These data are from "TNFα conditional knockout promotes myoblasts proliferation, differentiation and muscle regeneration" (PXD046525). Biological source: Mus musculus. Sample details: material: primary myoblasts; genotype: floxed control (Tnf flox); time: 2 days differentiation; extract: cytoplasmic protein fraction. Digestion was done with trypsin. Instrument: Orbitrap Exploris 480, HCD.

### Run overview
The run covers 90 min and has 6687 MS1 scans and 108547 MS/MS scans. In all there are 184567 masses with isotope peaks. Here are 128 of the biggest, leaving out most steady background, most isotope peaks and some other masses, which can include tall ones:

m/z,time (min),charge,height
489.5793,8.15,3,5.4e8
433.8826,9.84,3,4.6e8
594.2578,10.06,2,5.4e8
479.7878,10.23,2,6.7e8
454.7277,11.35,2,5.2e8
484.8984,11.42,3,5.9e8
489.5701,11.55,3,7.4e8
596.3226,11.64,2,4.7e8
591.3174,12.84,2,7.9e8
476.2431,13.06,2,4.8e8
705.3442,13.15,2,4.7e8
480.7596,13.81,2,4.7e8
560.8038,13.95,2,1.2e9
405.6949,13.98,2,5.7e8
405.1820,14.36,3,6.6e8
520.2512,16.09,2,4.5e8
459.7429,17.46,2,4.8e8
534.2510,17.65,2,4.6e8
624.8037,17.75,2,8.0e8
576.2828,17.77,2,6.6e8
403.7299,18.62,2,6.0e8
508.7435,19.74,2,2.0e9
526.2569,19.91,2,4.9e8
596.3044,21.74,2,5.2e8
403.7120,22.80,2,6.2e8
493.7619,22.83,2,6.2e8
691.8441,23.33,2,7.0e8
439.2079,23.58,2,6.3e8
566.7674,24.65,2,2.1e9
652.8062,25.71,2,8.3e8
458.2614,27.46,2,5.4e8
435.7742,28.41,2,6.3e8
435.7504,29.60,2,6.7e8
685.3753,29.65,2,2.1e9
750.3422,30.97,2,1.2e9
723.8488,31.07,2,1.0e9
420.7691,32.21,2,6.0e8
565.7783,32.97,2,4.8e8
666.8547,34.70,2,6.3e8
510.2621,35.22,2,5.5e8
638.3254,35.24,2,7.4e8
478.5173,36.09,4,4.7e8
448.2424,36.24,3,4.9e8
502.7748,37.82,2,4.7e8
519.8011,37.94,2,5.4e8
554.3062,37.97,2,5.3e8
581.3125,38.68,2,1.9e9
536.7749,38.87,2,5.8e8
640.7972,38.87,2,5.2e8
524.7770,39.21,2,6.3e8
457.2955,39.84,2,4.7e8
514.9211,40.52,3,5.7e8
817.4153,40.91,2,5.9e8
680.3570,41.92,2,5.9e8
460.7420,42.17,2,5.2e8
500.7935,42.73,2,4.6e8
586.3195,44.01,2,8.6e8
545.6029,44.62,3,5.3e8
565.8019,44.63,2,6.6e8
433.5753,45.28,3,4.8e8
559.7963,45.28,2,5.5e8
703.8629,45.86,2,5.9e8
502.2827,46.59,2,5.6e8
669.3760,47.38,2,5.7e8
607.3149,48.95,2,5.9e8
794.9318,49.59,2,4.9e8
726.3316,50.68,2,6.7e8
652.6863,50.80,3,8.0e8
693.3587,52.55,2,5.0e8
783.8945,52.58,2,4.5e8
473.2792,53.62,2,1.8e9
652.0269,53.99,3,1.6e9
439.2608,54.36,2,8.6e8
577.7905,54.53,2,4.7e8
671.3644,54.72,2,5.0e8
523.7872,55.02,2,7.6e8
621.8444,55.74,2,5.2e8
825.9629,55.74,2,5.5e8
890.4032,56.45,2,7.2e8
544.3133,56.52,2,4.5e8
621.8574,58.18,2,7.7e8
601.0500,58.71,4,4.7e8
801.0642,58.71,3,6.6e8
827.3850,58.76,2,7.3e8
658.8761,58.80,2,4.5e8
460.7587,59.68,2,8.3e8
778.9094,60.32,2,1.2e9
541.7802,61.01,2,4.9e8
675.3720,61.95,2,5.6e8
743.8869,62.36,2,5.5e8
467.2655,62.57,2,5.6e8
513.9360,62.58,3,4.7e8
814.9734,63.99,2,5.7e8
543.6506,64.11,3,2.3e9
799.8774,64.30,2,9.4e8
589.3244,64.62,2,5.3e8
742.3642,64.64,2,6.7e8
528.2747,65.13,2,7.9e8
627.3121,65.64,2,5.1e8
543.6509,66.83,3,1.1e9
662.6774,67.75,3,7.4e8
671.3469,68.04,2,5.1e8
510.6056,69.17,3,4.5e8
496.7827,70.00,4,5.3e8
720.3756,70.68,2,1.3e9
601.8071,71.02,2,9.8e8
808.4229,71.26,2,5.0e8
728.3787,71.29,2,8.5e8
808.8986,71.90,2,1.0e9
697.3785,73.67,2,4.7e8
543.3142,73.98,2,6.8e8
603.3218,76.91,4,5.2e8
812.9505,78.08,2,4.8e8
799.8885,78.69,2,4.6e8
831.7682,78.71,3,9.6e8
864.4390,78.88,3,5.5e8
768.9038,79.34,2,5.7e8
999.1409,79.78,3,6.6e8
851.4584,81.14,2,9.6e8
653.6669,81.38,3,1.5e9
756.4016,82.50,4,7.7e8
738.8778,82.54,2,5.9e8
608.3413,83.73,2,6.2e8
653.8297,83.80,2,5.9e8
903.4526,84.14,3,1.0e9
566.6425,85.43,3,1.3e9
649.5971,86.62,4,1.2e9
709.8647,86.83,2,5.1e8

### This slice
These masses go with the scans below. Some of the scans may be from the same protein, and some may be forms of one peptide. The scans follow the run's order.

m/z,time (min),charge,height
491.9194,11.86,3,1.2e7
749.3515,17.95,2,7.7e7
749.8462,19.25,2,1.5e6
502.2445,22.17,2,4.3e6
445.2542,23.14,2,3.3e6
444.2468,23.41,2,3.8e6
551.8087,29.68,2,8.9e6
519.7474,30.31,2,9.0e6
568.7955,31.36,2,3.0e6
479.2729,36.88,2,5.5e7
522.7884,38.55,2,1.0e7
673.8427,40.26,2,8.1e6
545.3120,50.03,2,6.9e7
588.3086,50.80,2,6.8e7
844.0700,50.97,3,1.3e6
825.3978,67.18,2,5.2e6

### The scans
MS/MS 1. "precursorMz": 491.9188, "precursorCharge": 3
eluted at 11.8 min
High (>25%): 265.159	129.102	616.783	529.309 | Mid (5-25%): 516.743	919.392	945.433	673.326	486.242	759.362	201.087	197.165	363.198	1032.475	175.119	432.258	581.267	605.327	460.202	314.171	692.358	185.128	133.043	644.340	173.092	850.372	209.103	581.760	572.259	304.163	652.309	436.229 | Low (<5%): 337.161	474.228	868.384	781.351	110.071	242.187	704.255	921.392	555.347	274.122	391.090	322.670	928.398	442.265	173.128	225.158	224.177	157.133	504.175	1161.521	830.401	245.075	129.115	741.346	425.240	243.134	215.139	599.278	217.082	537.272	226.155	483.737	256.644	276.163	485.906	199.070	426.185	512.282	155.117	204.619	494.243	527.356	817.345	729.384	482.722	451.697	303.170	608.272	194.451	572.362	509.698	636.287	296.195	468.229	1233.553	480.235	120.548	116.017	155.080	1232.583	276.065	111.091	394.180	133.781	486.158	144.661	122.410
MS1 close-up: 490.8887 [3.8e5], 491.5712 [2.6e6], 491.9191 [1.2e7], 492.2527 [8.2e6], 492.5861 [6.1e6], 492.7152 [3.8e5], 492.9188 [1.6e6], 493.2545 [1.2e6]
Best candidate: KIAELC(+57.02)DDPKER [99%]
From: Vinculin (Vcl, Q64727)
Ions assigned:
mz,ion
175.119,y1
304.163,y2
432.258,y3
529.309,y4
265.159,y4(2+)
644.340,y5
322.670,y5(2+)
759.362,y6
919.392,y7
460.202,y7(2+)
1032.475,y8
516.743,y8(2+)
1161.521,y9
581.267,y9(2+)
616.783,y10(2+)
673.326,y11(2+)
242.187,b2
442.265,b4
555.347,b5
830.401,b7
945.433,b8
512.282,y4-17
256.644,y4-17(2+)
741.346,y6-18
572.259,y9-18(2+)
608.272,y10-17(2+)
224.177,b2-18
225.158,b2-17
296.195,b3-17
425.240,b4-17
928.398,b8-17
527.356,a5
485.906,precursor-18(3+)
486.242,precursor-17(3+)
157.133,int(IA-28)
173.092,int(AE-28)
185.128,int(IA)
201.087,int(AE)
215.139,int(EL-28)
226.155,int(PK)
243.134,int(EL)
274.122,int(LC(+57.02))
276.065,int(C(+57.02)D)
314.171,int(IAE)
391.090,int(C(+57.02)DD)
504.175,int(LC(+57.02)DD)
129.115,imm. R
133.043,imm. C(cam)

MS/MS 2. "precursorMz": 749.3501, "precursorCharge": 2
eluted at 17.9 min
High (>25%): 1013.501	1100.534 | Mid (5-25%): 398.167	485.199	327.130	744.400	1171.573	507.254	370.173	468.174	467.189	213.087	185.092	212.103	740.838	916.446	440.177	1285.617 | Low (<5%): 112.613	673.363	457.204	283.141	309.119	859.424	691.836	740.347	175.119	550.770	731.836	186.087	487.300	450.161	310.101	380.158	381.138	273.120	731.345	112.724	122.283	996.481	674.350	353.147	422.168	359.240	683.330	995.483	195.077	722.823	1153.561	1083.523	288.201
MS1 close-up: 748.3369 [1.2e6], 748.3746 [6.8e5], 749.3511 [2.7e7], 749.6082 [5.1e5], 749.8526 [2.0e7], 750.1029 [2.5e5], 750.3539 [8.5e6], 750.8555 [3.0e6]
Best candidate: DPNASPGDAGEQAIR [99%]
From: Vinculin (Vcl, Q64727)
Ions assigned:
mz,ion
175.119,y1
288.201,y2
359.240,y3
487.300,y4
673.363,y6
744.400,y7
859.424,y8
916.446,y9
1013.501,y10
507.254,y10(2+)
1100.534,y11
550.770,y11(2+)
1171.573,y12
1285.617,y13
691.836,y14(2+)
213.087,b2
327.130,b3
398.167,b4
485.199,b5
995.483,y10-18
996.481,y10-17
1153.561,y12-18
683.330,y14-17(2+)
195.077,b2-18
309.119,b3-18
310.101,b3-17
380.158,b4-18
381.138,b4-17
467.189,b5-18
468.174,b5-17
185.092,a2
370.173,a4
457.204,a5
740.347,precursor-18(2+)
740.838,precursor-17(2+)
186.087,int(NA)
212.103,int(PN)
273.120,int(NAS)
283.141,int(PNA)

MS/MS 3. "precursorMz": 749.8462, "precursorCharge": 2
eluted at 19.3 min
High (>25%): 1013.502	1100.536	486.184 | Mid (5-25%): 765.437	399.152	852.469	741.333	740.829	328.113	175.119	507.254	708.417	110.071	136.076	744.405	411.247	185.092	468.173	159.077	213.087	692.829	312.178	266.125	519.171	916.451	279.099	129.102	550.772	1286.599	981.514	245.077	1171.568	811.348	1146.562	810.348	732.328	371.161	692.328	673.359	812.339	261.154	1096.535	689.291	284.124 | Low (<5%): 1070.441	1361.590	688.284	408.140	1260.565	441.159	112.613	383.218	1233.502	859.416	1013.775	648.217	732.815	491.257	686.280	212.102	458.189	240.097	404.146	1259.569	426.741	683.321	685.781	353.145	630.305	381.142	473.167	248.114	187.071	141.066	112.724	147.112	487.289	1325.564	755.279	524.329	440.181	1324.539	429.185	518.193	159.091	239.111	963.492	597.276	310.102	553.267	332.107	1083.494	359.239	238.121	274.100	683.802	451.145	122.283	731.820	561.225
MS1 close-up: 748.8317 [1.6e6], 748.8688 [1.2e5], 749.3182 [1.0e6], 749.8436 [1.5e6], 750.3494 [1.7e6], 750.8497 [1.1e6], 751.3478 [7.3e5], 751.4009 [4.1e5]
Compared with scan 2, this peptide measures about 0.99 Da heavier. The peaks in common include scan 2's y7, y8, y9, y10, y10(2+), y11, y11(2+) and y12. Moved by the same mass, divided by the ion's charge: scan 2's b3 to 328.113, b4 to 399.152, b5 to 486.184, y13 to 1286.599, y14(2+) to 692.328.
Best candidate: DPN(+0.98)ASPGDAGEQAIR [99%]
From: Vinculin (Vcl, Q64727)
Ions assigned:
mz,ion
175.119,y1
359.239,y3
673.359,y6
744.405,y7
859.416,y8
916.451,y9
1013.502,y10
507.254,y10(2+)
1100.536,y11
550.772,y11(2+)
1171.568,y12
1286.599,y13
692.328,y14(2+)
213.087,b2
328.113,b3
399.152,b4
486.184,b5
755.279,b8
1083.494,y11-17
683.321,y14-18(2+)
310.102,b3-18
381.142,b4-18
468.173,b5-18
185.092,a2
458.189,a5
740.829,precursor-18(2+)
741.333,precursor-17(2+)
141.066,int(AS-18)
159.077,int(AS)
187.071,int(N(+0.98)A)
284.124,int(PN(+0.98)A)
692.829,y14(2+) isotope

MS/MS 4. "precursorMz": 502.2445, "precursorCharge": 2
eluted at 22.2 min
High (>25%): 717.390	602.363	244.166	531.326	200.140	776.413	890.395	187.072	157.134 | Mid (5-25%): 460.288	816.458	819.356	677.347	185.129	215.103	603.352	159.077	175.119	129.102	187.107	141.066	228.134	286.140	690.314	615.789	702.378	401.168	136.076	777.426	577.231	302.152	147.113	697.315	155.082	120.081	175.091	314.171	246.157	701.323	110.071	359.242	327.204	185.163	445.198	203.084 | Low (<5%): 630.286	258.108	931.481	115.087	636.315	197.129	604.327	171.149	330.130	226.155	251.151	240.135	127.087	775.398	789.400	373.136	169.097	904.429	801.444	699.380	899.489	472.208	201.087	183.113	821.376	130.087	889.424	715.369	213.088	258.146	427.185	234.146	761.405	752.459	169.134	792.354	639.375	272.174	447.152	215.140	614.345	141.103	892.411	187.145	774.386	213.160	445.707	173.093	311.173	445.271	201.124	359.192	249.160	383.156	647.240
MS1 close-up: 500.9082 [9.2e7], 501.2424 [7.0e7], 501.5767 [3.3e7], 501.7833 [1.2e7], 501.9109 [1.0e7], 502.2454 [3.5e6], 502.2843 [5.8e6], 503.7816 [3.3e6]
Best candidate: IAELCDDPK [99%]
From: Vinculin (Vcl, Q64727)
Ions assigned:
mz,ion
147.113,y1
244.166,y2
359.192,y3
577.231,y5
690.314,y6
819.356,y7
890.395,y8
185.129,b2
314.171,b3
129.102,y1-18
130.087,y1-17
226.155,y2-18
157.134,a2

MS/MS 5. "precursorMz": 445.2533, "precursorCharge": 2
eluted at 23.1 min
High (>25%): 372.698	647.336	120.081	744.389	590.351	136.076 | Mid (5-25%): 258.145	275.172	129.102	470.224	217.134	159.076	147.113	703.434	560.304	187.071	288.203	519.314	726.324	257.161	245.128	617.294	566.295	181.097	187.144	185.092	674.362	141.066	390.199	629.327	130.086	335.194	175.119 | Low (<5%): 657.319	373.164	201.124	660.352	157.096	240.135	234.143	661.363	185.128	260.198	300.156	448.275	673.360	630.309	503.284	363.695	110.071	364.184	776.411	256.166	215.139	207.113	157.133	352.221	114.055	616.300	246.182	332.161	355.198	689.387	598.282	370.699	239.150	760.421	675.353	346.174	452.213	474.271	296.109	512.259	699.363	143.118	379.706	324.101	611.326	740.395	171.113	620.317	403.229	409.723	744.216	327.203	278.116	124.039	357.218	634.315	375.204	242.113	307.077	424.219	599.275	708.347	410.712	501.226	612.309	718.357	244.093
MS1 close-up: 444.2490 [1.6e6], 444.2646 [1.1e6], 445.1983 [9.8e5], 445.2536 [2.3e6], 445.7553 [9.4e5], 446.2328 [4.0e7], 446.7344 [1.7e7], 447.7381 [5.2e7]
Best candidate: GEIAALTSK [99%]
From: Vinculin (Vcl, Q64727)
Ions assigned:
mz,ion
147.113,y1
234.143,y2
335.194,y3
448.275,y4
519.314,y5
590.351,y6
703.434,y7
352.221,y7(2+)
187.071,b2
300.156,b3
129.102,y1-18
130.086,y1-17
424.219,b5-18
159.076,a2

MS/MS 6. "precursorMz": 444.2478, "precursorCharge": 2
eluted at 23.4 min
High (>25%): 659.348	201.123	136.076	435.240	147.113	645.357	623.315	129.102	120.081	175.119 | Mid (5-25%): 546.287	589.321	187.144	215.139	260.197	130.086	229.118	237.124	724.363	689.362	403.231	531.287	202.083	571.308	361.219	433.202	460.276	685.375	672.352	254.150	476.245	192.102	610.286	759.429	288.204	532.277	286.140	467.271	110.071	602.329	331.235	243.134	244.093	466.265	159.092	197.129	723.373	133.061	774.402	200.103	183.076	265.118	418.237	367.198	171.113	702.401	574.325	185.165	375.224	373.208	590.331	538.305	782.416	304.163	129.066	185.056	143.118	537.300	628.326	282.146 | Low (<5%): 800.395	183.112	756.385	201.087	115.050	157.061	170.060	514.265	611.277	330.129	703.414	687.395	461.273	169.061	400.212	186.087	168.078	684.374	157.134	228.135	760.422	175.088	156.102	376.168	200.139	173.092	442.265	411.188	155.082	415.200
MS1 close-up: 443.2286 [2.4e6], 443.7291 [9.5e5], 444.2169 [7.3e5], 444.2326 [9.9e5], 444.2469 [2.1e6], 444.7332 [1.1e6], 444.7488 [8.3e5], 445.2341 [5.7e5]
Best candidate: QGIEEALK [99%]
From: Vinculin (Vcl, Q64727)
Ions assigned:
mz,ion
147.113,y1
260.197,y2
331.235,y3
460.276,y4
589.321,y5
702.401,y6
759.429,y7
186.087,b2
129.102,y1-18
130.086,y1-17
442.265,y4-18
571.308,y5-18
685.375,y6-17
168.078,b2-18
169.061,b2-17
282.146,b3-17
411.188,b4-17
610.286,b6-18
723.373,b7-18
435.240,precursor-18(2+)
330.129,int(EEA)

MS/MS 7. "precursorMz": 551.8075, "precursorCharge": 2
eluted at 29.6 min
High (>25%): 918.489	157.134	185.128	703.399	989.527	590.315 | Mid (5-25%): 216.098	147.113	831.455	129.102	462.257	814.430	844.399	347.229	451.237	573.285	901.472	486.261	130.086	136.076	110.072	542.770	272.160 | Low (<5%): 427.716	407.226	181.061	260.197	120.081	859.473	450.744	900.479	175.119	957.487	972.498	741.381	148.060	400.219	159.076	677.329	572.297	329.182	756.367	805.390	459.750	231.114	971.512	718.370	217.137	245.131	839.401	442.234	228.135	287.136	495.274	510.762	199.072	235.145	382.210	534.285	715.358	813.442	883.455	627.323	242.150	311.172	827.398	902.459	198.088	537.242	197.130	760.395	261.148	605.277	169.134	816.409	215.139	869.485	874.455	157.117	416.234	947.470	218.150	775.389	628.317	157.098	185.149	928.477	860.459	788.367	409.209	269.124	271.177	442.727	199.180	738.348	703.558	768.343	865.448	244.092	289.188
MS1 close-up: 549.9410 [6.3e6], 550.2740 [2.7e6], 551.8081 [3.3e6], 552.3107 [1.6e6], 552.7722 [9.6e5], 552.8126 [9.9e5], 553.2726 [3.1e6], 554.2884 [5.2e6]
Best candidate: LASQLQDSLK [99%]
From: Vinculin (Vcl, Q64727)
Ions assigned:
mz,ion
147.113,y1
260.197,y2
347.229,y3
462.257,y4
590.315,y5
703.399,y6
831.455,y7
416.234,y7(2+)
918.489,y8
459.750,y8(2+)
989.527,y9
185.128,b2
272.160,b3
400.219,b4
129.102,y1-18
130.086,y1-17
573.285,y5-17
813.442,y7-18
814.430,y7-17
407.226,y7-18(2+)
900.479,y8-18
450.744,y8-18(2+)
451.237,y8-17(2+)
971.512,y9-18
972.498,y9-17
486.261,y9-18(2+)
382.210,b4-18
157.134,a2
159.076,int(AS)
198.088,int(SQ-18)
216.098,int(SQ)
242.150,int(QL)
244.092,int(QD)
269.124,int(ASQ-18)
287.136,int(ASQ)
311.172,int(SQL-18)
329.182,int(SQL)

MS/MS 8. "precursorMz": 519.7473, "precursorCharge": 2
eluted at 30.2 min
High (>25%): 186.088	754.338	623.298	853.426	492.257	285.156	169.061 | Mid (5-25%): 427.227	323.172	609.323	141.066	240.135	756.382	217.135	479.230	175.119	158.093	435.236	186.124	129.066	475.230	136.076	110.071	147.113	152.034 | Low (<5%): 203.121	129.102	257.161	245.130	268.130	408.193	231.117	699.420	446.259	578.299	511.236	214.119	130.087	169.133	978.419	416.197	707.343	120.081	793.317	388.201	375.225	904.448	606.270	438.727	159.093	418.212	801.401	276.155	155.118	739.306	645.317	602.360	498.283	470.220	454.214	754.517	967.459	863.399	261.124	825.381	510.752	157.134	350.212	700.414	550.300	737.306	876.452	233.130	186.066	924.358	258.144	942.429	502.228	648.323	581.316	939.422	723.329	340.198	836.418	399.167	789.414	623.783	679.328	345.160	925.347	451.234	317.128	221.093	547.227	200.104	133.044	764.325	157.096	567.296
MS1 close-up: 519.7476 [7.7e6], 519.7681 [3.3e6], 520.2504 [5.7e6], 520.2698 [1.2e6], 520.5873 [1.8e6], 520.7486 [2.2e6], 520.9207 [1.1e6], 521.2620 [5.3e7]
Best candidate: ANVMMGPYR [99%]
From: Vinculin (Vcl, Q64727)
Ions assigned:
mz,ion
175.119,y1
435.236,y3
492.257,y4
623.298,y5
754.338,y6
967.459,y8
186.088,b2
285.156,b3
416.197,b4
418.212,y3-17
475.230,y4-17
606.270,y5-17
737.306,y6-17
169.061,b2-17
268.130,b3-17
399.167,b4-17
158.093,a2
257.161,a3
388.201,a4
511.236,precursor-17(2+)
186.124,int(NV-28)
203.121,int(VM-28)
214.119,int(NV)
231.117,int(VM)
233.130,int(PY-28)
261.124,int(PY)
345.160,int(NVM)
136.076,imm. Y

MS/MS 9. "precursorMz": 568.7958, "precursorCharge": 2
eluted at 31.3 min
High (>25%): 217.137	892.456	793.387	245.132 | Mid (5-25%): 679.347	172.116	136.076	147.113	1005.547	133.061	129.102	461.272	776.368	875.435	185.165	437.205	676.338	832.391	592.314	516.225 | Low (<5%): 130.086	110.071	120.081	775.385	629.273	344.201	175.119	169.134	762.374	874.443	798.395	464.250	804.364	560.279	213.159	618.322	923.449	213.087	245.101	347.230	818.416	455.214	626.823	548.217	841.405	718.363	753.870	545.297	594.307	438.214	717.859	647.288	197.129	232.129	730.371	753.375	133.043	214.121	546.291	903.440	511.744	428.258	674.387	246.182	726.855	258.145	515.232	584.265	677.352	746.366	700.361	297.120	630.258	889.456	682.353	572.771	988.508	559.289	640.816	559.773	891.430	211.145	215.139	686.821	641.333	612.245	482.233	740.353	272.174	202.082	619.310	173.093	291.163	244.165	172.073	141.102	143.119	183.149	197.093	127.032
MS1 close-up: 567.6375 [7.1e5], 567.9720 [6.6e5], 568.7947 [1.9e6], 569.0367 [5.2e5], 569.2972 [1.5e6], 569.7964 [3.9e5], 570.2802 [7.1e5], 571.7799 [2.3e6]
Best candidate: MLVNSMNTVK [99%]
From: Vinculin (Vcl, Q64727)
Ions assigned:
mz,ion
147.113,y1
246.182,y2
347.230,y3
461.272,y4
592.314,y5
679.347,y6
793.387,y7
892.456,y8
1005.547,y9
245.132,b2
344.201,b3
129.102,y1-18
130.086,y1-17
775.385,y7-18
776.368,y7-17
874.443,y8-18
875.435,y8-17
988.508,y9-17
217.137,a2
560.279,precursor-17(2+)
185.165,int(LV-28)
202.082,int(NS)
213.159,int(LV)
214.121,int(VN)

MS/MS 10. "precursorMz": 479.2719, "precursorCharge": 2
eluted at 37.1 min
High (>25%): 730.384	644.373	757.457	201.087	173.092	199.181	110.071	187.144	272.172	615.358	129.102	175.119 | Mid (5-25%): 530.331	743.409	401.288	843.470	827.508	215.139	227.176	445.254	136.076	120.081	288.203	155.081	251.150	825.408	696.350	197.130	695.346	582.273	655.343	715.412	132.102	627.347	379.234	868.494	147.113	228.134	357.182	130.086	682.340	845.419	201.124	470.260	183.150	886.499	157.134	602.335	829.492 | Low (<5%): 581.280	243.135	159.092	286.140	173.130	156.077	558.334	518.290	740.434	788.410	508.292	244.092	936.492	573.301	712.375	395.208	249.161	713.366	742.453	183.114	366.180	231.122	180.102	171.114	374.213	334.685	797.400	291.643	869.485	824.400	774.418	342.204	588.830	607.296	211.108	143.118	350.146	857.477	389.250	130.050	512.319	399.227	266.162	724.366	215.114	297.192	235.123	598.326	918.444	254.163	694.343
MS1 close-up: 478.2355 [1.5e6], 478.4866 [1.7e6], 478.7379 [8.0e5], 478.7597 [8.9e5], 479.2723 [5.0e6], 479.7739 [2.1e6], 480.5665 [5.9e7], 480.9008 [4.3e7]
Best candidate: AEINEIIR [99%]
From: Vinculin (Vcl, Q64727)
Ions assigned:
mz,ion
175.119,y1
288.203,y2
401.288,y3
530.331,y4
644.373,y5
757.457,y6
379.234,y6(2+)
886.499,y7
201.087,b2
512.319,y4-18
627.347,y5-17
740.434,y6-17
868.494,y7-18
173.092,a2
470.260,int(INEI)

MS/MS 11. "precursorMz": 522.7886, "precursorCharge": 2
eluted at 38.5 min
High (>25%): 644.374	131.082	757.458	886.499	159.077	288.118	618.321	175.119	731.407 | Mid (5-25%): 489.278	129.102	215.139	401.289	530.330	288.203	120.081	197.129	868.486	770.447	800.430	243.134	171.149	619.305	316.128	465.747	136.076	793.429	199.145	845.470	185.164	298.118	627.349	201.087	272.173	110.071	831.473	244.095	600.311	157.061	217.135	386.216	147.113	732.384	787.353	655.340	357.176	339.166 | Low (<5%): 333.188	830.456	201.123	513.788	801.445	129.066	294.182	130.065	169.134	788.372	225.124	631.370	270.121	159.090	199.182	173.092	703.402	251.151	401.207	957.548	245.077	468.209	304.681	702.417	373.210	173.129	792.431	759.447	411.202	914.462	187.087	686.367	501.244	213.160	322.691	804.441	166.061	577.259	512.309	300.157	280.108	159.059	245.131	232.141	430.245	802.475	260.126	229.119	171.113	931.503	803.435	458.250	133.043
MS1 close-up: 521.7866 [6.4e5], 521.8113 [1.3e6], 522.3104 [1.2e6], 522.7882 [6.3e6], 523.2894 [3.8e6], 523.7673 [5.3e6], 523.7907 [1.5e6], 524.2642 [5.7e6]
Against scan 10, this peptide measures about 87.03 Da heavier. Shared peaks include that scan's y1, y2, y3, y4, y5, y6 and y7. Shifted by that mass: scan 10's b2 to 288.118 (b3 here).
Best candidate: SAEINEIIR [99%]
From: Vinculin (Vcl, Q64727)
Ions assigned:
mz,ion
175.119,y1
288.203,y2
401.289,y3
530.330,y4
644.374,y5
322.691,y5(2+)
757.458,y6
886.499,y7
957.548,y8
159.077,b2
288.118,b3
401.207,b4
627.349,y5-17
868.486,y7-18
131.082,a2
260.126,a3
373.210,a4
513.788,precursor-18(2+)
173.092,int(AE-28)
201.087,int(AE)
215.139,int(EI-28)
225.124,int(EI-18)
243.134,int(EI)
244.095,int(NE)
339.166,int(EIN-18)
357.176,int(EIN)

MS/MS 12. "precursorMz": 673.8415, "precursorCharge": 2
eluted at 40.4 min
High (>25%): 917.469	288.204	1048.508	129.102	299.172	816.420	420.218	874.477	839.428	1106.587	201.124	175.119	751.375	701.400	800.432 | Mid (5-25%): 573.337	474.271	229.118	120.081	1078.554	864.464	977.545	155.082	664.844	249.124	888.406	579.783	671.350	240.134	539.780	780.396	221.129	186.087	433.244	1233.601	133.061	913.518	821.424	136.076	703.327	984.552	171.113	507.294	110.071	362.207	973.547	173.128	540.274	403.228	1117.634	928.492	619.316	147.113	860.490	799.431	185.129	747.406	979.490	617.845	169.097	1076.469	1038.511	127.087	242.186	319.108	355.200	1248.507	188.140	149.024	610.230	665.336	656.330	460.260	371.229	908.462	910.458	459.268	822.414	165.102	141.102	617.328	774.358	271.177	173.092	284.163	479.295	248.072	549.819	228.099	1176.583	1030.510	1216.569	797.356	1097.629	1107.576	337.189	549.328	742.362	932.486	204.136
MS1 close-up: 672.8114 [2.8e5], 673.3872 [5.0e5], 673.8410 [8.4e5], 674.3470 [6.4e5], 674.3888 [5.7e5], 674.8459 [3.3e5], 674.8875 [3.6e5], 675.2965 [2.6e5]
Best candidate: LGQMTDQVADLR [99%]
From: Vinculin (Vcl, Q64727)
Ions assigned:
mz,ion
175.119,y1
288.204,y2
403.228,y3
474.271,y4
573.337,y5
701.400,y6
816.420,y7
917.469,y8
1048.508,y9
1176.583,y10
1233.601,y11
171.113,b2
299.172,b3
774.358,b7
1030.510,y9-18
579.783,y10-18(2+)
1216.569,y11-17
271.177,a3
664.844,precursor-18(2+)
665.336,precursor-17(2+)

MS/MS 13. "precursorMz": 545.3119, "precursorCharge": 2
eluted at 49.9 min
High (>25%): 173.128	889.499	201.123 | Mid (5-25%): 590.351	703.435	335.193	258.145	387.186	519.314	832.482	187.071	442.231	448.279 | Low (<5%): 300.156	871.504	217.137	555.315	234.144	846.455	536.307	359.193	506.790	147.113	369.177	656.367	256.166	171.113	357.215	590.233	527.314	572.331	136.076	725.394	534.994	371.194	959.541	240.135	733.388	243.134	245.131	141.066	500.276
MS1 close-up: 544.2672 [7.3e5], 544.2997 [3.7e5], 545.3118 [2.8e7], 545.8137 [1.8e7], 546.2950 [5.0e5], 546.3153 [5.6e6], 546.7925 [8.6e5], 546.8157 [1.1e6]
Against scan 5, this peptide measures about 200.12 Da heavier. The peaks in common include scan 5's y1, y2, y3, y4, y5, y6 and y7. Shifted by that mass: that scan's b2 to 387.186 (b4 here), b3 to 500.276 (b5 here).
Best candidate: SLGEIAALTSK [99%]
From: Vinculin (Vcl, Q64727)
Ions assigned:
mz,ion
147.113,y1
234.144,y2
335.193,y3
448.279,y4
519.314,y5
590.351,y6
703.435,y7
832.482,y8
889.499,y9
201.123,b2
258.145,b3
387.186,b4
500.276,b5
240.135,b3-18
369.177,b4-18
173.128,a2
359.193,a4
536.307,precursor-18(2+)
171.113,int(LG)
187.071,int(GE)
243.134,int(EI)
256.166,int(IAA)
300.156,int(LGE)
357.215,int(AALT)
371.194,int(GEIA)

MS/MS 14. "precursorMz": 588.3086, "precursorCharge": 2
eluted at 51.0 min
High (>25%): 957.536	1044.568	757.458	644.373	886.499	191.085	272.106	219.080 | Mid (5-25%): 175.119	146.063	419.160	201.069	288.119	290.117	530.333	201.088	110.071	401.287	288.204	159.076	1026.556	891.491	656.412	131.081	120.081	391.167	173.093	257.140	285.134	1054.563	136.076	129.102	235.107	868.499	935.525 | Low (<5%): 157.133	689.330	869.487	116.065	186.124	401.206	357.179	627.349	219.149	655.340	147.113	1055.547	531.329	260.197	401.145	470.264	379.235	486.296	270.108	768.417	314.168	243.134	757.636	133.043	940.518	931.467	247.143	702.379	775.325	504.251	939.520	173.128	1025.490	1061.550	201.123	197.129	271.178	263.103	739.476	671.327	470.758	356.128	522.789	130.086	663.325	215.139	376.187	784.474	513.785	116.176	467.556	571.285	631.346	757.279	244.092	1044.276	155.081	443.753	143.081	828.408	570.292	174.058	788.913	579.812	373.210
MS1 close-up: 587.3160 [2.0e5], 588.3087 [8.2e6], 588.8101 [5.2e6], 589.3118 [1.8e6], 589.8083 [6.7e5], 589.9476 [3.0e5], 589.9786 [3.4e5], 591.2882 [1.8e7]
Compared with scan 11, this peptide measures about 131.04 Da heavier. The peaks in common include scan 11's y1, y2, y3, y4, y5, y6, y7 and y8. Shifted by that mass: scan 11's b2 to 290.117 (b3 here), b3 to 419.160 (b4 here).
Best candidate: MSAEINEIIR [99%]
From: Vinculin (Vcl, Q64727)
Ions assigned:
mz,ion
175.119,y1
288.204,y2
401.287,y3
530.333,y4
644.373,y5
757.458,y6
379.235,y6(2+)
886.499,y7
443.753,y7(2+)
957.536,y8
1044.568,y9
522.789,y9(2+)
219.080,b2
290.117,b3
419.160,b4
775.325,b7
271.178,y2-17
627.349,y5-17
939.520,y8-18
940.518,y8-17
470.264,y8-18(2+)
470.758,y8-17(2+)
1026.556,y9-18
513.785,y9-18(2+)
201.069,b2-18
272.106,b3-18
401.145,b4-18
191.085,a2
391.167,a4
131.081,int(SA-28)
159.076,int(SA)
173.093,int(AE-28)
201.088,int(AE)
215.139,int(EI-28)
243.134,int(EI)
244.092,int(NE)
270.108,int(SAE-18)
288.119,int(SAE)
357.179,int(EIN)
401.206,int(SAEI)

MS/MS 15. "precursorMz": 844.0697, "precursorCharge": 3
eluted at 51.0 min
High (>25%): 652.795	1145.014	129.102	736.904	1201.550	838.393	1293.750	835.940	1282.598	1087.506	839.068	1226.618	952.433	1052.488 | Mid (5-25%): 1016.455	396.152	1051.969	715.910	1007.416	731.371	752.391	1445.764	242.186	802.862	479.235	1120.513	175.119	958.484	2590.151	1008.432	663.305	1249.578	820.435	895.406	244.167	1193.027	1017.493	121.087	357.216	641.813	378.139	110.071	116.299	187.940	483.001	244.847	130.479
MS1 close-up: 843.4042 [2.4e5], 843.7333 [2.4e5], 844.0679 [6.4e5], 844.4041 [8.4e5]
Best candidate: KIDAAQNWLADPNGGPEGEEQIR plus a sodium ion in place of a proton (+21.982 Da), site not determined [90%]
From: Vinculin (Vcl, Q64727)
Ions assigned:
mz,ion
175.119,y1
731.371,y6
479.235,y8(2+)
1282.598,y12
641.813,y12(2+)
895.406,y16(2+)
952.433,y17(2+)
1016.455,y18(2+)
1051.969,y19(2+)
1087.506,y20(2+)
1145.014,y21(2+)
1201.550,y22(2+)
242.186,b2
357.216,b3
1193.027,y22-17(2+)
838.393,precursor-17(3+)

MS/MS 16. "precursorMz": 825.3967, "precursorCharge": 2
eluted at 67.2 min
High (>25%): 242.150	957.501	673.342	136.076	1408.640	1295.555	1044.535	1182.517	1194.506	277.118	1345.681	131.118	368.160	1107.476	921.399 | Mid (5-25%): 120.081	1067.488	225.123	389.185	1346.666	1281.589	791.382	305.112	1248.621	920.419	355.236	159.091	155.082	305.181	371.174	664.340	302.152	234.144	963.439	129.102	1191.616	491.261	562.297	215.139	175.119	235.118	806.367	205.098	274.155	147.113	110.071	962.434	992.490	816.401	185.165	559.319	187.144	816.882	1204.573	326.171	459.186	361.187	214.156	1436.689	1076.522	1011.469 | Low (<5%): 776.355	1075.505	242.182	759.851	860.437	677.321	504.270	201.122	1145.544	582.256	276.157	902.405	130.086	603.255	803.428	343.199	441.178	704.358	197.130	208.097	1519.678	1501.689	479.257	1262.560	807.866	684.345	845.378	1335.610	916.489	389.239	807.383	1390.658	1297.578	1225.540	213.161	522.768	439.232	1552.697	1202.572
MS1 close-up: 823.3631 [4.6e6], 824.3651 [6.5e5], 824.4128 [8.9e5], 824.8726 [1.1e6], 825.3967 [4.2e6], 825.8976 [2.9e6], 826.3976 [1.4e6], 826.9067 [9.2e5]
Best candidate: LQLTSWDEDAWASK [99%]
From: Vinculin (Vcl, Q64727)
Ions assigned:
mz,ion
147.113,y1
234.144,y2
305.181,y3
491.261,y4
562.297,y5
677.321,y6
806.367,y7
921.399,y8
1107.476,y9
1194.506,y10
1295.555,y11
1408.640,y12
242.150,b2
355.236,b3
129.102,y1-18
130.086,y1-17
1519.678,y13-17
759.851,y13-18(2+)
225.123,b2-17
214.156,a2
816.882,precursor-17(2+)
343.199,int(QLT)
159.091,imm. W

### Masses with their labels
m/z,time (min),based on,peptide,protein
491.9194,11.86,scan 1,KIAELC(+57.02)DDPKER,Vcl
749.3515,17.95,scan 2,DPNASPGDAGEQAIR,Vcl
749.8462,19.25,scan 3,DPN(+0.98)ASPGDAGEQAIR,Vcl
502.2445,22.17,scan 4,IAELCDDPK,Vcl
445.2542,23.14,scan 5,GEIAALTSK,Vcl
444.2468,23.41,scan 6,QGIEEALK,Vcl
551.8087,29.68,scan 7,LASQLQDSLK,Vcl
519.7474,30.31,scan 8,ANVMMGPYR,Vcl
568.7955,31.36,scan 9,MLVNSMNTVK,Vcl
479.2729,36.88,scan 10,AEINEIIR,Vcl
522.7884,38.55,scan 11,SAEINEIIR,Vcl
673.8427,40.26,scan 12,LGQMTDQVADLR,Vcl
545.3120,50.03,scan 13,SLGEIAALTSK,Vcl
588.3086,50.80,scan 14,MSAEINEIIR,Vcl
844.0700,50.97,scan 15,"KIDAAQNWLADPNGGPEGEEQIR, carrying a sodium ion in place of a proton (+21.982 Da) at an undetermined site",Vcl
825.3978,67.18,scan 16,LQLTSWDEDAWASK,Vcl

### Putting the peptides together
- Scans 1, 2, 3, 4, 5, 6, 7, 8, 9, 10, 11, 12, 13, 14, 15 and 16: 15 peptides of Vinculin (Vcl, Q64727). These scans cover residues 190-199, 221-228, 237-246, 248-261, 286-300, 328-339, 387-409, 417-428, 434-444, 530-538 and 572-581 of its 1066 residues.